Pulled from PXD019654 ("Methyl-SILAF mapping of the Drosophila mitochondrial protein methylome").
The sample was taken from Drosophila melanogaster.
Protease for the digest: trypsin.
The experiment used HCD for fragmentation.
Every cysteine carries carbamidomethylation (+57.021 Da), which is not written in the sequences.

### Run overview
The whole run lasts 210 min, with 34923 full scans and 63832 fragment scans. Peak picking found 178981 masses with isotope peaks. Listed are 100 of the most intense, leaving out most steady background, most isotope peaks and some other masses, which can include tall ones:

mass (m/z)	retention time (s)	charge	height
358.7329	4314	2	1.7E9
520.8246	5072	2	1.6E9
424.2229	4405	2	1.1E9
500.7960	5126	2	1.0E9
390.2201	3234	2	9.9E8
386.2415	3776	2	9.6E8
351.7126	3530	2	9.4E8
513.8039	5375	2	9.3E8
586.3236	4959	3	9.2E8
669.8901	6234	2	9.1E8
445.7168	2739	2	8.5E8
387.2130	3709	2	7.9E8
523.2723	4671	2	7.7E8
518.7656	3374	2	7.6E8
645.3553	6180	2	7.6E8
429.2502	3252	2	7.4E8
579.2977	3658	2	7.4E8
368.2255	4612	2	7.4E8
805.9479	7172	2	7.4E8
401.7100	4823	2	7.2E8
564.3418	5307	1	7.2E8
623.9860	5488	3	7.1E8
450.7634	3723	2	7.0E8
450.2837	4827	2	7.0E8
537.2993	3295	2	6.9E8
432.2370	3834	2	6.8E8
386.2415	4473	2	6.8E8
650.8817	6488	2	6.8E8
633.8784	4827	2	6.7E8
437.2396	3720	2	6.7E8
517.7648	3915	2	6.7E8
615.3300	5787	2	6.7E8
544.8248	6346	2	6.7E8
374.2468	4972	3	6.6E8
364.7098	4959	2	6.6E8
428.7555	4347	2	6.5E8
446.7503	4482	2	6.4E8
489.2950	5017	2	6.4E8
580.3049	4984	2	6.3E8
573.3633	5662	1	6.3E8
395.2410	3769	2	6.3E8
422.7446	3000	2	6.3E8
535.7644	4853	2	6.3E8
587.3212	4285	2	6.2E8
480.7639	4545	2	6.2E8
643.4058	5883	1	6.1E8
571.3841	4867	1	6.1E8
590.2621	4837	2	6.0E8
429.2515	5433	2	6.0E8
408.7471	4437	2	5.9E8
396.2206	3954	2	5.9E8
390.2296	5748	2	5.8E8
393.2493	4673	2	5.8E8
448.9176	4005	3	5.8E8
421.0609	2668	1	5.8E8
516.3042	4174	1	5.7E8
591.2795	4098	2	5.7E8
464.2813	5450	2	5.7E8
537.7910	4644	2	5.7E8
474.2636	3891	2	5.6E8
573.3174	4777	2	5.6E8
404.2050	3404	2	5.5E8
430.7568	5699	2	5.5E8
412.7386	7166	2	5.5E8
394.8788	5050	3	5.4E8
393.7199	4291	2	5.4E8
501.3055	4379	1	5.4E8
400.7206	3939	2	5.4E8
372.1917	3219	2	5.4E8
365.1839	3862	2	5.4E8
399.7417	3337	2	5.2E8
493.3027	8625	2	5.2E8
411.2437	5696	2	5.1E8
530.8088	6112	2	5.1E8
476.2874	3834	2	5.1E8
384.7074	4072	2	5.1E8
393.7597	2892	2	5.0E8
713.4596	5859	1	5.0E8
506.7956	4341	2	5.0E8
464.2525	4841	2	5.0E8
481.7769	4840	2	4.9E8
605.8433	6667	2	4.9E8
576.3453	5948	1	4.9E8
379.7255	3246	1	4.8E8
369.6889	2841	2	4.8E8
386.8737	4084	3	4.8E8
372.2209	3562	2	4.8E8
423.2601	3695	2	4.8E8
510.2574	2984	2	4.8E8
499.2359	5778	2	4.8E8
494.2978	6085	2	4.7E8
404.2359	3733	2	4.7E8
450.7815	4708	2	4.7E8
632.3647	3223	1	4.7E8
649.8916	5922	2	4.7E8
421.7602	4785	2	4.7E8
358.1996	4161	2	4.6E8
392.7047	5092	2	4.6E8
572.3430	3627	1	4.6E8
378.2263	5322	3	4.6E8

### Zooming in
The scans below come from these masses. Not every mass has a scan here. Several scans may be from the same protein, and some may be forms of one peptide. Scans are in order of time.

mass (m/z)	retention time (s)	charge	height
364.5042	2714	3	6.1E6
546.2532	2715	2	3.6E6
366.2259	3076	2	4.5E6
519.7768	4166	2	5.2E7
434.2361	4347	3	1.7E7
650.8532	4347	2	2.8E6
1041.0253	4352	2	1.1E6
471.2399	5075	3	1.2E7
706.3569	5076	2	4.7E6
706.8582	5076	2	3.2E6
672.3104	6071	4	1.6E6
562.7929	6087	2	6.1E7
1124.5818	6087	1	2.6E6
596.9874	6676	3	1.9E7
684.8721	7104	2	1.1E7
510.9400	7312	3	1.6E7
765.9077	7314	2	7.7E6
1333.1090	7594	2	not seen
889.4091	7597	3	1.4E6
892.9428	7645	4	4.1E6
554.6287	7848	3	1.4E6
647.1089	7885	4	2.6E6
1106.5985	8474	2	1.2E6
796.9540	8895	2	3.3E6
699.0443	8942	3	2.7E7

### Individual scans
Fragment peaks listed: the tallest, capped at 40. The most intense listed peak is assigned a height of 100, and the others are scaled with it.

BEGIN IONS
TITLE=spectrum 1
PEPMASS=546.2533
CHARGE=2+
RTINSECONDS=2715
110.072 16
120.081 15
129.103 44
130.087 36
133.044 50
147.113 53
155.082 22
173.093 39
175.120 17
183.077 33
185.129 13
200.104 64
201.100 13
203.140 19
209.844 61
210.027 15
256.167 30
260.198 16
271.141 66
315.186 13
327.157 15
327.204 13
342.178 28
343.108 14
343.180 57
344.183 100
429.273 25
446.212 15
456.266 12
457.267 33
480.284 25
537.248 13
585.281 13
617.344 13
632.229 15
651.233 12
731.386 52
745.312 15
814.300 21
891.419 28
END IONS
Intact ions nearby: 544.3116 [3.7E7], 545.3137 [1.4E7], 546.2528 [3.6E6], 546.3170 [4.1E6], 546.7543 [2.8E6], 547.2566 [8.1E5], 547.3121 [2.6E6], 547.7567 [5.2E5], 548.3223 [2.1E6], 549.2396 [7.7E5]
Fragment matches:
* 147.113 = y1
* 260.198 = y2
* 480.284 = y4
* 617.344 = y5
* 731.386 = y7
* 891.419 = y8
* 446.212 = y8++
* 129.103 = y1-H2O
* 130.087 = y1-NH3
* 183.077 = b2-H2O
* 343.108 = b3-H2O
* 651.233 = b7-H2O
* 814.300 = b8-H2O
* 173.093 = a2
* 537.248 = prec-H2O++
* 110.072 = Imm-H
* 133.044 = Imm-C(cam)
Proposed sequence: EACGGHGYLK [0.99]

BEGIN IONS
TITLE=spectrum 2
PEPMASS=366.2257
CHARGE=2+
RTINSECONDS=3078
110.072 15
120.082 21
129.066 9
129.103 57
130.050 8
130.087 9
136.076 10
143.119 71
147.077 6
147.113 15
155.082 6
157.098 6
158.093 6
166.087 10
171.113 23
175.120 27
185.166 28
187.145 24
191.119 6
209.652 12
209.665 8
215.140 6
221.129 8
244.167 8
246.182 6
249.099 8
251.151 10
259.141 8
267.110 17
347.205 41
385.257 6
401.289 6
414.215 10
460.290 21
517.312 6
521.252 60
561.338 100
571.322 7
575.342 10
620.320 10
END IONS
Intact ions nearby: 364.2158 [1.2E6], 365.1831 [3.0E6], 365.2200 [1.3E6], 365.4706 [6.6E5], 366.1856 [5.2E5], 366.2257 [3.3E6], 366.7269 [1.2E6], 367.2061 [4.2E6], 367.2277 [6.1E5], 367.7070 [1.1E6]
Fragment matches:
* 175.120 = y1
* 347.205 = y3
* 460.290 = y4
* 561.338 = y5
* 171.113 = b2
* 158.093 = y1-NH3
* 259.141 = y2-NH3
* 143.119 = a2
* 244.167 = a3
* 187.145 = internal-TI-CO
* 215.140 = internal-TI
Proposed sequence: AVTIATR [0.95]

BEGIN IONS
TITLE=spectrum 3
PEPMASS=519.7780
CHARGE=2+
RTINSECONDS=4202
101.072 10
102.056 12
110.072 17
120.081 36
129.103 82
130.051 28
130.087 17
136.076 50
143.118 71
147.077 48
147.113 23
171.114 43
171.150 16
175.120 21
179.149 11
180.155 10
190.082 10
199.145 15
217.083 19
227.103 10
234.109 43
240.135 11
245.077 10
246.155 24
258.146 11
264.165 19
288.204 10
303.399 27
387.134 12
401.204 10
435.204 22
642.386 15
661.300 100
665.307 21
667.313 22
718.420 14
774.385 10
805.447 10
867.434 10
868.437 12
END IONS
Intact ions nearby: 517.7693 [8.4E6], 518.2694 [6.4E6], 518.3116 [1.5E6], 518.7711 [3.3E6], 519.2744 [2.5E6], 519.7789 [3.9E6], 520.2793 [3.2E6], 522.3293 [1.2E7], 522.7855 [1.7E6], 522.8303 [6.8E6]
Fragment matches:
* 147.077 = y1
* 234.109 = y2
* 642.386 = b6
* 805.447 = b7
* 130.051 = y1-NH3
* 217.083 = y2-NH3
* 401.204 = internal-TDIA
* 101.072 = Imm-Q
* 136.076 = Imm-Y
Proposed sequence: KITDIAYSQ [0.70]; none of these [0.30]

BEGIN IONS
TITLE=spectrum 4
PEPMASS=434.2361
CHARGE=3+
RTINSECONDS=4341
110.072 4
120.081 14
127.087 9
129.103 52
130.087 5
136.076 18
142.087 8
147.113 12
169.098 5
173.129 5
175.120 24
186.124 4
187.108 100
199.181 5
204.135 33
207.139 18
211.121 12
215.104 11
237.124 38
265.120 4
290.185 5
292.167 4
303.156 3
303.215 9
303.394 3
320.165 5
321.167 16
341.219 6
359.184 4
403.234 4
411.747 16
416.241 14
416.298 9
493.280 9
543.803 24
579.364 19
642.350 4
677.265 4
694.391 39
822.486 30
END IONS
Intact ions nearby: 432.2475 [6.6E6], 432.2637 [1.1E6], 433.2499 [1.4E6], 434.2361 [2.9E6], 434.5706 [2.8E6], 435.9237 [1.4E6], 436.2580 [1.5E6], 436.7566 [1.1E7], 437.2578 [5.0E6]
Fragment matches:
* 175.120 = y1
* 303.215 = y2
* 416.298 = y3
* 579.364 = y4
* 290.185 = y4++
* 694.391 = y5
* 822.486 = y6
* 411.747 = y6++
* 493.280 = y7++
* 543.803 = y8++
* 215.104 = b2
* 403.234 = y6-NH3++
* 187.108 = a2
* 237.124 = internal-TY-CO
* 265.120 = internal-TY
* 292.167 = internal-YK
* 136.076 = Imm-Y
Proposed sequence: DVTYKDYLKR [0.99]

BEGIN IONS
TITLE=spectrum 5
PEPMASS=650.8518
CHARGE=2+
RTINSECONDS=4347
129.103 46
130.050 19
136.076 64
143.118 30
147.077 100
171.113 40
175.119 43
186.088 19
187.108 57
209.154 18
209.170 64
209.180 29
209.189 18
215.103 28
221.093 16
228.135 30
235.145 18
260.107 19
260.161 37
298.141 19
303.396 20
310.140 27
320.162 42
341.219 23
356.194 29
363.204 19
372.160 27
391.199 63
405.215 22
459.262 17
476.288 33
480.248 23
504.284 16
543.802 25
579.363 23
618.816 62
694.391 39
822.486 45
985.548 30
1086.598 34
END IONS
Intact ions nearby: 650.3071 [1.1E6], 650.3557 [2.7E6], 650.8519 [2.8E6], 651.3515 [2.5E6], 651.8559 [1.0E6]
The same neutral mass as scan 4, in a different charge state and at about the same time. Recurring here: that scan's b2, y1, y4, y5, y6 and y8++.
Fragment matches:
* 175.119 = y1
* 579.363 = y4
* 694.391 = y5
* 822.486 = y6
* 985.548 = y7
* 1086.598 = y8
* 543.802 = y8++
* 215.103 = b2
* 298.141 = b3-H2O
* 187.108 = a2
* 136.076 = Imm-Y
Proposed sequence: DVTYKDYLKR [0.99]

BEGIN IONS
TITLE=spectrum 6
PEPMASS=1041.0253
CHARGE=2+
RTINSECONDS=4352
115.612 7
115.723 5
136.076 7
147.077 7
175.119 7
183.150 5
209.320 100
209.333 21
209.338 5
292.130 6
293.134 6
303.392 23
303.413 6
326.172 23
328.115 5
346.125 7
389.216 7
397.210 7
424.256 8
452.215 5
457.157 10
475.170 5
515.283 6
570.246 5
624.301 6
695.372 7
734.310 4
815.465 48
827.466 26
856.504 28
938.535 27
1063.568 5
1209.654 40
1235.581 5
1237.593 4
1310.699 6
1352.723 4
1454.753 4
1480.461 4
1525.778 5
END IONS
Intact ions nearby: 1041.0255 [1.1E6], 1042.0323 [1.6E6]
Fragment matches:
* 147.077 = y1
* 515.283 = y5
* 938.535 = y9
* 1209.654 = y12
* 1310.699 = y13
* 1454.753 = y15
* 1525.778 = y16
Proposed sequence: TEPLDAGSTPSSPPTKPVTAQ [0.90]

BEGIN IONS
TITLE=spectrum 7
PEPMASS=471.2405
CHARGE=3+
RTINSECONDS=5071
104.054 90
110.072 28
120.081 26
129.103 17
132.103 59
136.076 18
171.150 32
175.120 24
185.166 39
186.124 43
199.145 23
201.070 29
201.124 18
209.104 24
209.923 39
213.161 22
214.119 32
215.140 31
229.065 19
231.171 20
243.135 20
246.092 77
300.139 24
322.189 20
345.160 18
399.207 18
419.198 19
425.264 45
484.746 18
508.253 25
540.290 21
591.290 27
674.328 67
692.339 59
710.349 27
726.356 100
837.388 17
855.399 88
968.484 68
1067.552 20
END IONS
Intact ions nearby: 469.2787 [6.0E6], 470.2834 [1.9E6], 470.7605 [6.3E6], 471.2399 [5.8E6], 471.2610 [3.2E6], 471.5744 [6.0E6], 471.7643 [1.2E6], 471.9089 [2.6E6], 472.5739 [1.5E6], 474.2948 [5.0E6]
Fragment matches:
* 175.120 = y1
* 425.264 = y3
* 540.290 = y4
* 726.356 = y6
* 855.399 = y7
* 968.484 = y8
* 484.746 = y8++
* 1067.552 = y9
* 246.092 = b2
* 345.160 = b3
* 837.388 = y7-H2O
* 419.198 = y7-H2O++
* 229.065 = b2-NH3
* 171.150 = internal-VV-CO
* 185.166 = internal-VL-CO
* 186.124 = internal-NV-CO
* 199.145 = internal-VV
* 213.161 = internal-VL
* 214.119 = internal-NV
* 215.140 = internal-LE-CO
* 243.135 = internal-LE
* 104.054 = Imm-M
* 110.072 = Imm-H
Proposed sequence: MNVVLEGEDHIR [0.99]

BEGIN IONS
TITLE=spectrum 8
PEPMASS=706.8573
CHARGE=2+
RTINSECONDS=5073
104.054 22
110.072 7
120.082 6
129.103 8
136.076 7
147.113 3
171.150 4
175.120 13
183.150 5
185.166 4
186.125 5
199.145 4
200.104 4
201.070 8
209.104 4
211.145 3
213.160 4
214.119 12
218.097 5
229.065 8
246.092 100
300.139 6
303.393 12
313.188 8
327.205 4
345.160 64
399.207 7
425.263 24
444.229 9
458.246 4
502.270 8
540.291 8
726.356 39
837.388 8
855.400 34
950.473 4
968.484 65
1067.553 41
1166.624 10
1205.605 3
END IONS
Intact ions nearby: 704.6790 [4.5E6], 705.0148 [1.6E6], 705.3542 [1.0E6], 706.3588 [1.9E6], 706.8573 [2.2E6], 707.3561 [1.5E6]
Fragment matches:
* 175.120 = y1
* 425.263 = y3
* 540.291 = y4
* 726.356 = y6
* 855.400 = y7
* 968.484 = y8
* 1067.553 = y9
* 1166.624 = y10
* 246.092 = b2
* 345.160 = b3
* 444.229 = b4
* 837.388 = y7-H2O
* 950.473 = y8-H2O
* 229.065 = b2-NH3
* 218.097 = a2
* 171.150 = internal-VV-CO
* 185.166 = internal-VL-CO
* 186.125 = internal-NV-CO
* 199.145 = internal-VV
* 213.160 = internal-VL
* 214.119 = internal-NV
* 313.188 = internal-NVV
* 104.054 = Imm-M
* 110.072 = Imm-H
Proposed sequence: MNVVLEGEDHIR via the M+1 peak [0.99]

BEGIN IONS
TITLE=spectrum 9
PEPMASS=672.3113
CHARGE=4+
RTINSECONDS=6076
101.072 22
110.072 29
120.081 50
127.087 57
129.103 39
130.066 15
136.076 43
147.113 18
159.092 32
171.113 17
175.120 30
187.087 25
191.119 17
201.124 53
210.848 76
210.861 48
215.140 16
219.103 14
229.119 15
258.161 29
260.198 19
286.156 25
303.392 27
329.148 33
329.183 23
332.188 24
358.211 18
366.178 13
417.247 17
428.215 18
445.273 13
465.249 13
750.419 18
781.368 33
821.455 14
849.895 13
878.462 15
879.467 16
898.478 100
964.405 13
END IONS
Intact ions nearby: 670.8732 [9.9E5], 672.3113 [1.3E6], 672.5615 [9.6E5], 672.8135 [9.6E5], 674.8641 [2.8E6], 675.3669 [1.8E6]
Fragment matches:
* 175.120 = y1
* 417.247 = y3
* 781.368 = y13++
* 849.895 = y14++
* 286.156 = b2
* 258.161 = a2
* 101.072 = Imm-Q
* 110.072 = Imm-H
* 136.076 = Imm-Y
* 159.092 = Imm-W
Proposed sequence: VWQWMEQHPDYQREPGSDLER [0.90]

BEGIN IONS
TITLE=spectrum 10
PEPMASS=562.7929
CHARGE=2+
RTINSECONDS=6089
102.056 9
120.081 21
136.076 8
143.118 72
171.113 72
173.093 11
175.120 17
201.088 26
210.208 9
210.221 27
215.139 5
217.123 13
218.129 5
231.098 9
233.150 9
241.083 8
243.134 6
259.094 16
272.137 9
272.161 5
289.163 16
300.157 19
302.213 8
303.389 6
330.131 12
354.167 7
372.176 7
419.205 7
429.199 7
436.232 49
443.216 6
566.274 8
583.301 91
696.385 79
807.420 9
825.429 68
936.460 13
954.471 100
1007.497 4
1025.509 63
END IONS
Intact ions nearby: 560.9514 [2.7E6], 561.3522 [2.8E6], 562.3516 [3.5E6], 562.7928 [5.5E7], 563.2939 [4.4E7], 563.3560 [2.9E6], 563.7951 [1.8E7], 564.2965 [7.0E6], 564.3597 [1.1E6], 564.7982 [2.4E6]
Fragment matches:
* 175.120 = y1
* 289.163 = y2
* 436.232 = y3
* 583.301 = y4
* 696.385 = y5
* 825.429 = y6
* 954.471 = y7
* 1025.509 = y8
* 171.113 = b2
* 300.157 = b3
* 429.199 = b4
* 272.137 = y2-NH3
* 419.205 = y3-NH3
* 566.274 = y4-NH3
* 807.420 = y6-H2O
* 936.460 = y7-H2O
* 1007.497 = y8-H2O
* 143.118 = a2
* 272.161 = a3
* 173.093 = internal-AE-CO
* 201.088 = internal-AE
* 215.139 = internal-EL-CO
* 231.098 = internal-EE-CO
* 241.083 = internal-EE-H2O
* 243.134 = internal-EL
* 259.094 = internal-EE
* 330.131 = internal-AEE
* 354.167 = internal-EEL-H2O
* 372.176 = internal-EEL
* 443.216 = internal-AEEL
* 102.056 = Imm-E
* 120.081 = Imm-F
Proposed sequence: VAEELFFNR [0.99]

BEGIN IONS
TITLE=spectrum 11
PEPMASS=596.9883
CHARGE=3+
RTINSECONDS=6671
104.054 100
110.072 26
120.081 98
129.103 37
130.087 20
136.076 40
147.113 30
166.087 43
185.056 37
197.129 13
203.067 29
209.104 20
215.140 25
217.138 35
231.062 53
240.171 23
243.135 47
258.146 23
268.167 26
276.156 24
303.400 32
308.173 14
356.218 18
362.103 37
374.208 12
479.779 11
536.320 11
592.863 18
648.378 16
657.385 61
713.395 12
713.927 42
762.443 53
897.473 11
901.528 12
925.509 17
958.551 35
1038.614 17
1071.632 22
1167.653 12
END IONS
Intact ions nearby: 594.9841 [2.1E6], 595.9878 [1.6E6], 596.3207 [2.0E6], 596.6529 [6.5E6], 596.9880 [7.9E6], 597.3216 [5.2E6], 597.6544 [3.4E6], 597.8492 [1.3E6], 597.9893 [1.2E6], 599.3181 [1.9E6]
Fragment matches:
* 147.113 = y1
* 276.156 = y2
* 648.378 = y5
* 901.528 = y7
* 958.551 = y8
* 479.779 = y8++
* 1071.632 = y9
* 536.320 = y9++
* 592.863 = y10++
* 657.385 = y11++
* 713.927 = y12++
* 231.062 = b2
* 362.103 = b3
* 129.103 = y1-H2O
* 130.087 = y1-NH3
* 258.146 = y2-H2O
* 203.067 = a2
* 215.140 = internal-IE-CO
* 243.135 = internal-IE
* 268.167 = internal-LGP
* 356.218 = internal-IEL
* 104.054 = Imm-M
* 120.081 = Imm-F
Proposed sequence: DDMIELLGPRPFKEK via the M+1 peak [0.99]

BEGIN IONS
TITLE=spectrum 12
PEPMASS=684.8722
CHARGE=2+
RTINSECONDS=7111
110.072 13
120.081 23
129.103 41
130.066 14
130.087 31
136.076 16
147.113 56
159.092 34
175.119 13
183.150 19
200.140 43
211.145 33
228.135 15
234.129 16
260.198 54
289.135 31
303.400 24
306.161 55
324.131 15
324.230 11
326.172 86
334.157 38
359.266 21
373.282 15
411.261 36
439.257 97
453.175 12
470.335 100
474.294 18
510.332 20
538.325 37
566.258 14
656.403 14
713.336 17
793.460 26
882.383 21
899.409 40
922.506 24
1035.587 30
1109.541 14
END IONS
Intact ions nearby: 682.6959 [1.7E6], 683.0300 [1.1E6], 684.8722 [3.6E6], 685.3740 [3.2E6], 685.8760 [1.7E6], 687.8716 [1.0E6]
Fragment matches:
* 147.113 = y1
* 260.198 = y2
* 373.282 = y3
* 470.335 = y4
* 656.403 = y6
* 793.460 = y7
* 922.506 = y8
* 1035.587 = y9
* 334.157 = b2
* 713.336 = b5
* 899.409 = b7
* 1109.541 = b9
* 129.103 = y1-H2O
* 130.087 = y1-NH3
* 306.161 = a2
* 183.150 = internal-PL-CO
* 211.145 = internal-PL
* 324.131 = internal-HAD
* 324.230 = internal-PLL
* 326.172 = internal-DPL
* 439.257 = internal-DPLL
* 453.175 = internal-EHAD
* 110.072 = Imm-H
* 120.081 = Imm-F
* 159.092 = Imm-W
Proposed sequence: WFLEHADPLLK [0.99]

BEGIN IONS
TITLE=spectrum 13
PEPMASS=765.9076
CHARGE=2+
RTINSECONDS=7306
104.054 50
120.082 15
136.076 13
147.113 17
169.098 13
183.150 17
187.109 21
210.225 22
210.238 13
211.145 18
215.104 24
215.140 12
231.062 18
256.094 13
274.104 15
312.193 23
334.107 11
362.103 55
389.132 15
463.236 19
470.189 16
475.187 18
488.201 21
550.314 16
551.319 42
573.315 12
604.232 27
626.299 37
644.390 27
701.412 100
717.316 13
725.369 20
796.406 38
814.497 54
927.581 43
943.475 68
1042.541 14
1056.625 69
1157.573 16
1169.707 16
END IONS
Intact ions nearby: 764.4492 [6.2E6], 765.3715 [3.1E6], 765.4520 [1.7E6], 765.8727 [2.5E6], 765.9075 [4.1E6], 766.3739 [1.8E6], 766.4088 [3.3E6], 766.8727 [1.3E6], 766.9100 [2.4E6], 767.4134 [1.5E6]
Fragment matches:
* 147.113 = y1
* 644.390 = y5
* 701.412 = y6
* 814.497 = y7
* 927.581 = y8
* 1056.625 = y9
* 1169.707 = y10
* 231.062 = b2
* 362.103 = b3
* 475.187 = b4
* 604.232 = b5
* 717.316 = b6
* 334.107 = a3
* 104.054 = Imm-M
* 120.082 = Imm-F
Proposed sequence: DDMIELLGPRPFK [0.99]
Further peaks fit a co-eluting peptide: VDGTDVFAVYNAMK, 2+, precursor 765.37. Ions: b2 215.104, y4 463.236, b5 488.201, y5 626.299, y6 725.369, y7 796.406, y8 943.475, y9 1042.541, y10 1157.573

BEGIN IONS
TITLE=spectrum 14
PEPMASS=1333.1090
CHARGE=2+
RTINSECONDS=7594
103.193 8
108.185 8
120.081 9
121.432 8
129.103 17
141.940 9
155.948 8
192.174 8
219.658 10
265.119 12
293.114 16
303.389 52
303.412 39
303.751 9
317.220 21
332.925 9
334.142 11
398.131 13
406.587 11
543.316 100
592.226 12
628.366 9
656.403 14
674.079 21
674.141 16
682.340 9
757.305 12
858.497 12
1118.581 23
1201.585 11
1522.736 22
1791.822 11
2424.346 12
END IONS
Fragment matches:
* 317.220 = y3
* 543.316 = y5
* 656.403 = y6
* 858.497 = y8
* 1522.736 = y14
* 757.305 = b6
* 129.103 = y1-H2O
* 1791.822 = y17-H2O
* 334.142 = b3-H2O
* 592.226 = b5-H2O
* 120.081 = Imm-F
Proposed sequence: STYEEFVEGTGSFEEDTTLPEGLK [0.90]

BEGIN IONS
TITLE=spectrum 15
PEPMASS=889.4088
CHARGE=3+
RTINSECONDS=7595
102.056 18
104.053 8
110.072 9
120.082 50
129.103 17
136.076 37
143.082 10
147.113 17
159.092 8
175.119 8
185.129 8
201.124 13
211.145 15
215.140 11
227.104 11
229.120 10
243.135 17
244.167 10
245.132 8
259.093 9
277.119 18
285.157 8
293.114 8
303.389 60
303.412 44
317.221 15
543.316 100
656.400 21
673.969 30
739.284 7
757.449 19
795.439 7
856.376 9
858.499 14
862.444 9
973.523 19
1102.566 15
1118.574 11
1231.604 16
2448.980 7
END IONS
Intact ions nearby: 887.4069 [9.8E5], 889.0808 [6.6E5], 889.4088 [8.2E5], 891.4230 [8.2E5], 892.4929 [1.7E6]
Fragment matches:
* 147.113 = y1
* 317.221 = y3
* 543.316 = y5
* 656.400 = y6
* 757.449 = y7
* 858.499 = y8
* 973.523 = y9
* 1102.566 = y10
* 1231.604 = y11
* 856.376 = b7
* 129.103 = y1-H2O
* 201.124 = internal-VE-CO
* 211.145 = internal-LP
* 215.140 = internal-TL
* 227.104 = internal-PE
* 229.120 = internal-VE
* 259.093 = internal-EE
* 277.119 = internal-EF
* 293.114 = internal-YE
* 102.056 = Imm-E
* 120.082 = Imm-F
* 136.076 = Imm-Y
Proposed sequence: STYEEFVEGTGSFEEDTTLPEGLK via the M+1 peak [0.90]

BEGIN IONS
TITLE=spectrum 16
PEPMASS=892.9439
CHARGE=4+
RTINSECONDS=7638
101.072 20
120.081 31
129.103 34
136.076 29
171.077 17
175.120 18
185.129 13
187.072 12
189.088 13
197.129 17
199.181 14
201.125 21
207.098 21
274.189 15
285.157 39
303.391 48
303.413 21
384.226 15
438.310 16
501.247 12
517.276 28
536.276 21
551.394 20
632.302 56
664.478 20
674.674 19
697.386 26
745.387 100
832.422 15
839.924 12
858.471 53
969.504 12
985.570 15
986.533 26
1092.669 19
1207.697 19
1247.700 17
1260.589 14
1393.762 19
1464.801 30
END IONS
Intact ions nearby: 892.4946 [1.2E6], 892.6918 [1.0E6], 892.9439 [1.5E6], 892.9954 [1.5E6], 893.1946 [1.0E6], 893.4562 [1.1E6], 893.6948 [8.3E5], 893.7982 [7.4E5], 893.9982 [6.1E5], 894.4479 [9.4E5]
Fragment matches:
* 175.120 = y1
* 274.189 = y2
* 517.276 = y4
* 632.302 = y5
* 745.387 = y6
* 858.471 = y7
* 986.533 = y8
* 285.157 = b3
* 384.226 = b4
* 832.422 = b8
* 1260.589 = b13
* 969.504 = y8-NH3
* 129.103 = a2
* 197.129 = internal-PV
* 101.072 = Imm-Q
* 120.081 = Imm-F
* 136.076 = Imm-Y
Proposed sequence: VGQVSFDVGQAGDPVFSKPYSEDTAQLIDNEVR via the M+1 peak [0.90]

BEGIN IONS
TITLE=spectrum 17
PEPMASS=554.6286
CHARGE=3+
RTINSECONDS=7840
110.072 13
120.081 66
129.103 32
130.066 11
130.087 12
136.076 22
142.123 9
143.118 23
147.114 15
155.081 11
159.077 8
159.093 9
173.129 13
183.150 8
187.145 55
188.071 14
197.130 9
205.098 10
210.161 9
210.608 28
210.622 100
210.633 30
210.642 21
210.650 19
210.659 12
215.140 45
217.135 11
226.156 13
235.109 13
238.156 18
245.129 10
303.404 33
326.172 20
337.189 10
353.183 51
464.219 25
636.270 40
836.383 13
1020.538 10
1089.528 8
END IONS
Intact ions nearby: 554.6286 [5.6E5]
Fragment matches:
* 147.114 = y1
* 464.219 = y4
* 636.270 = y6
* 836.383 = y8
* 1089.528 = y11
* 215.140 = b2
* 129.103 = y1-H2O
* 130.087 = y1-NH3
* 197.130 = b2-H2O
* 187.145 = a2
* 120.081 = Imm-F
Proposed sequence: TLLPFPGVTVGDMGEK via the M+1 peak [0.90]

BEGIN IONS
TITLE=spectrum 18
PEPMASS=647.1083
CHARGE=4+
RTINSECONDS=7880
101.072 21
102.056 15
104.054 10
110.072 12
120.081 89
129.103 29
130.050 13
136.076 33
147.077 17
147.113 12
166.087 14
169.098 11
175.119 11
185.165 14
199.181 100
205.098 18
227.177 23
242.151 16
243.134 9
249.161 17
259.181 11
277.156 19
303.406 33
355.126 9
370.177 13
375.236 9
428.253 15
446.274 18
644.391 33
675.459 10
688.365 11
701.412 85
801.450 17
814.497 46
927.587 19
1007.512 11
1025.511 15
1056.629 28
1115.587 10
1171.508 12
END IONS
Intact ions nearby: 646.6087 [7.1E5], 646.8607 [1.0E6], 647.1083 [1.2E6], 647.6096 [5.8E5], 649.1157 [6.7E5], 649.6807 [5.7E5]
Fragment matches:
* 147.113 = y1
* 644.391 = y5
* 701.412 = y6
* 814.497 = y7
* 927.587 = y8
* 1056.629 = y9
* 227.177 = b2
* 129.103 = y1-H2O
* 277.156 = y2-NH3
* 199.181 = a2
* 242.151 = internal-LQ
* 243.134 = internal-IE
* 101.072 = Imm-Q
* 102.056 = Imm-E
* 104.054 = Imm-M
* 120.081 = Imm-F
Proposed sequence: LLQNEVLSRDDMIELLGPRPFK via the M+2 peak [0.70]; LLQN[+0.9840]EVLSRDDMIELLGPRPFK via the M+1 peak [0.20]
Deamidation and a 13C precursor both add about 1 Da.

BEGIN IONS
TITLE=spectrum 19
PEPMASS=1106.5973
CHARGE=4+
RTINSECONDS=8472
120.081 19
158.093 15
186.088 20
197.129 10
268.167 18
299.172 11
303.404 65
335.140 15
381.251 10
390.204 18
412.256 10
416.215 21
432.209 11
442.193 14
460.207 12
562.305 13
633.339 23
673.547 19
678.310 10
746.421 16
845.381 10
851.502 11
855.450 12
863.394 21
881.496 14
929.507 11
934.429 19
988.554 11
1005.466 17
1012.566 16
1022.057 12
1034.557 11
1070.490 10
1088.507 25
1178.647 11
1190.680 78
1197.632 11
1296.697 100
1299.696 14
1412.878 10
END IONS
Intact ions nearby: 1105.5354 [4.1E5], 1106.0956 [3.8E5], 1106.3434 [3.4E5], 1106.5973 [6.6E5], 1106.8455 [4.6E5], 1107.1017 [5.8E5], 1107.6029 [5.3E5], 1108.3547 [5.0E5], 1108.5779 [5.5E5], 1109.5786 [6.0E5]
Fragment matches: no ion series assigned
Proposed sequence: no peptide assigned

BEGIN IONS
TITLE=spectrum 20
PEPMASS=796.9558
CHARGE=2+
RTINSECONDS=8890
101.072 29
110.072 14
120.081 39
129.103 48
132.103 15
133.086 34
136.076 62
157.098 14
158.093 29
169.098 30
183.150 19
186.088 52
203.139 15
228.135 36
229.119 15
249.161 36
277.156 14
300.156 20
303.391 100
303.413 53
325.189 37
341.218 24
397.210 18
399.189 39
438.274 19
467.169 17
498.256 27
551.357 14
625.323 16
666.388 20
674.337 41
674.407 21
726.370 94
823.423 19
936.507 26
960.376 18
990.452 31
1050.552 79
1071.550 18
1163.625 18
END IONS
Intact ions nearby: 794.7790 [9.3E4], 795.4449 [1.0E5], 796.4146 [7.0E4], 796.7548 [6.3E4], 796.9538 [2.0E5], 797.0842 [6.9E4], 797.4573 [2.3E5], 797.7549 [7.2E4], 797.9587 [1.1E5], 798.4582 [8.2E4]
Fragment matches:
* 132.103 = y1
* 203.139 = y2
* 399.189 = b4
* 498.256 = b5
* 726.370 = b7
* 823.423 = b8
* 936.507 = b9
* 1050.552 = b10
* 1163.625 = b11
* 300.156 = y3-NH3
* 325.189 = internal-PLN
* 341.218 = internal-LNL
* 397.210 = internal-PAEV
* 438.274 = internal-PLNL
* 551.357 = internal-PLNLL
* 625.323 = internal-PAEVLD
Proposed sequence: TPAEVLDPLNLLNAL [0.99]

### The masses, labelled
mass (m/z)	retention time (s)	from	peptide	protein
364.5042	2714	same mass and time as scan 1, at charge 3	EACGGHGYLK	Acox3
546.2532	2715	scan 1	EACGGHGYLK	Acox3
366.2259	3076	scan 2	AVTIATR	Acox3
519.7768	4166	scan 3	KITDIAYSQ (uncertain)	Afg3l2, if the peptide is right
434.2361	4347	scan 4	DVTYKDYLKR	Acox3
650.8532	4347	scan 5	DVTYKDYLKR	Acox3
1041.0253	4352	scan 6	TEPLDAGSTPSSPPTKPVTAQ	Afg3l2
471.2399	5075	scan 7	MNVVLEGEDHIR	Acox3
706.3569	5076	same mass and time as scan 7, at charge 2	MNVVLEGEDHIR	Acox3
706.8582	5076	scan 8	MNVVLEGEDHIR via the M+1 peak	Acox3
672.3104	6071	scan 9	VWQWMEQHPDYQREPGSDLER	Acox3
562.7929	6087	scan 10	VAEELFFNR	Afg3l2
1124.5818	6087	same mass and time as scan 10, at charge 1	VAEELFFNR	Afg3l2
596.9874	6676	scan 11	DDMIELLGPRPFKEK via the M+1 peak	Afg3l2
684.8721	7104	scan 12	WFLEHADPLLK	Afg3l2
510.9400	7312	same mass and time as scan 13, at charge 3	DDMIELLGPRPFK	Afg3l2
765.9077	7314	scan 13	DDMIELLGPRPFK	Afg3l2
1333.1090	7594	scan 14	STYEEFVEGTGSFEEDTTLPEGLK	Afg3l2
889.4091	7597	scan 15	STYEEFVEGTGSFEEDTTLPEGLK via the M+1 peak	Afg3l2
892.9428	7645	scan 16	VGQVSFDVGQAGDPVFSKPYSEDTAQLIDNEVR via the M+1 peak	Afg3l2
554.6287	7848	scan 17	TLLPFPGVTVGDMGEK via the M+1 peak	Acox3
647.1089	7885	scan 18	LLQNEVLSRDDMIELLGPRPFK via the M+2 peak (uncertain)	Afg3l2
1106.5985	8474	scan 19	unknown	-
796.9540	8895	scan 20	TPAEVLDPLNLLNAL	Acox3
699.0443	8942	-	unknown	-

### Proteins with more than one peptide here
- Scans 1, 2, 4, 5, 7, 8, 9, 17 and 20: 7 peptides of Acyl-coenzyme A oxidase (Acox3, Q9VMD7). These scans cover residues 47-58, 63-83, 245-260, 332-338, 432-441, 510-524 and 691-700 of its 703 residues.
- Scans 6, 10, 11, 12, 13, 14, 15, 16 and 18: 8 peptides of AFG3 like matrix AAA peptidase subunit 2, isoform A (Afg3l2, Q8T4G5). These scans cover residues 601-611, 651-659, 688-720, 748-795 and 804-824 of its 826 residues. Scan 3 may belong here too.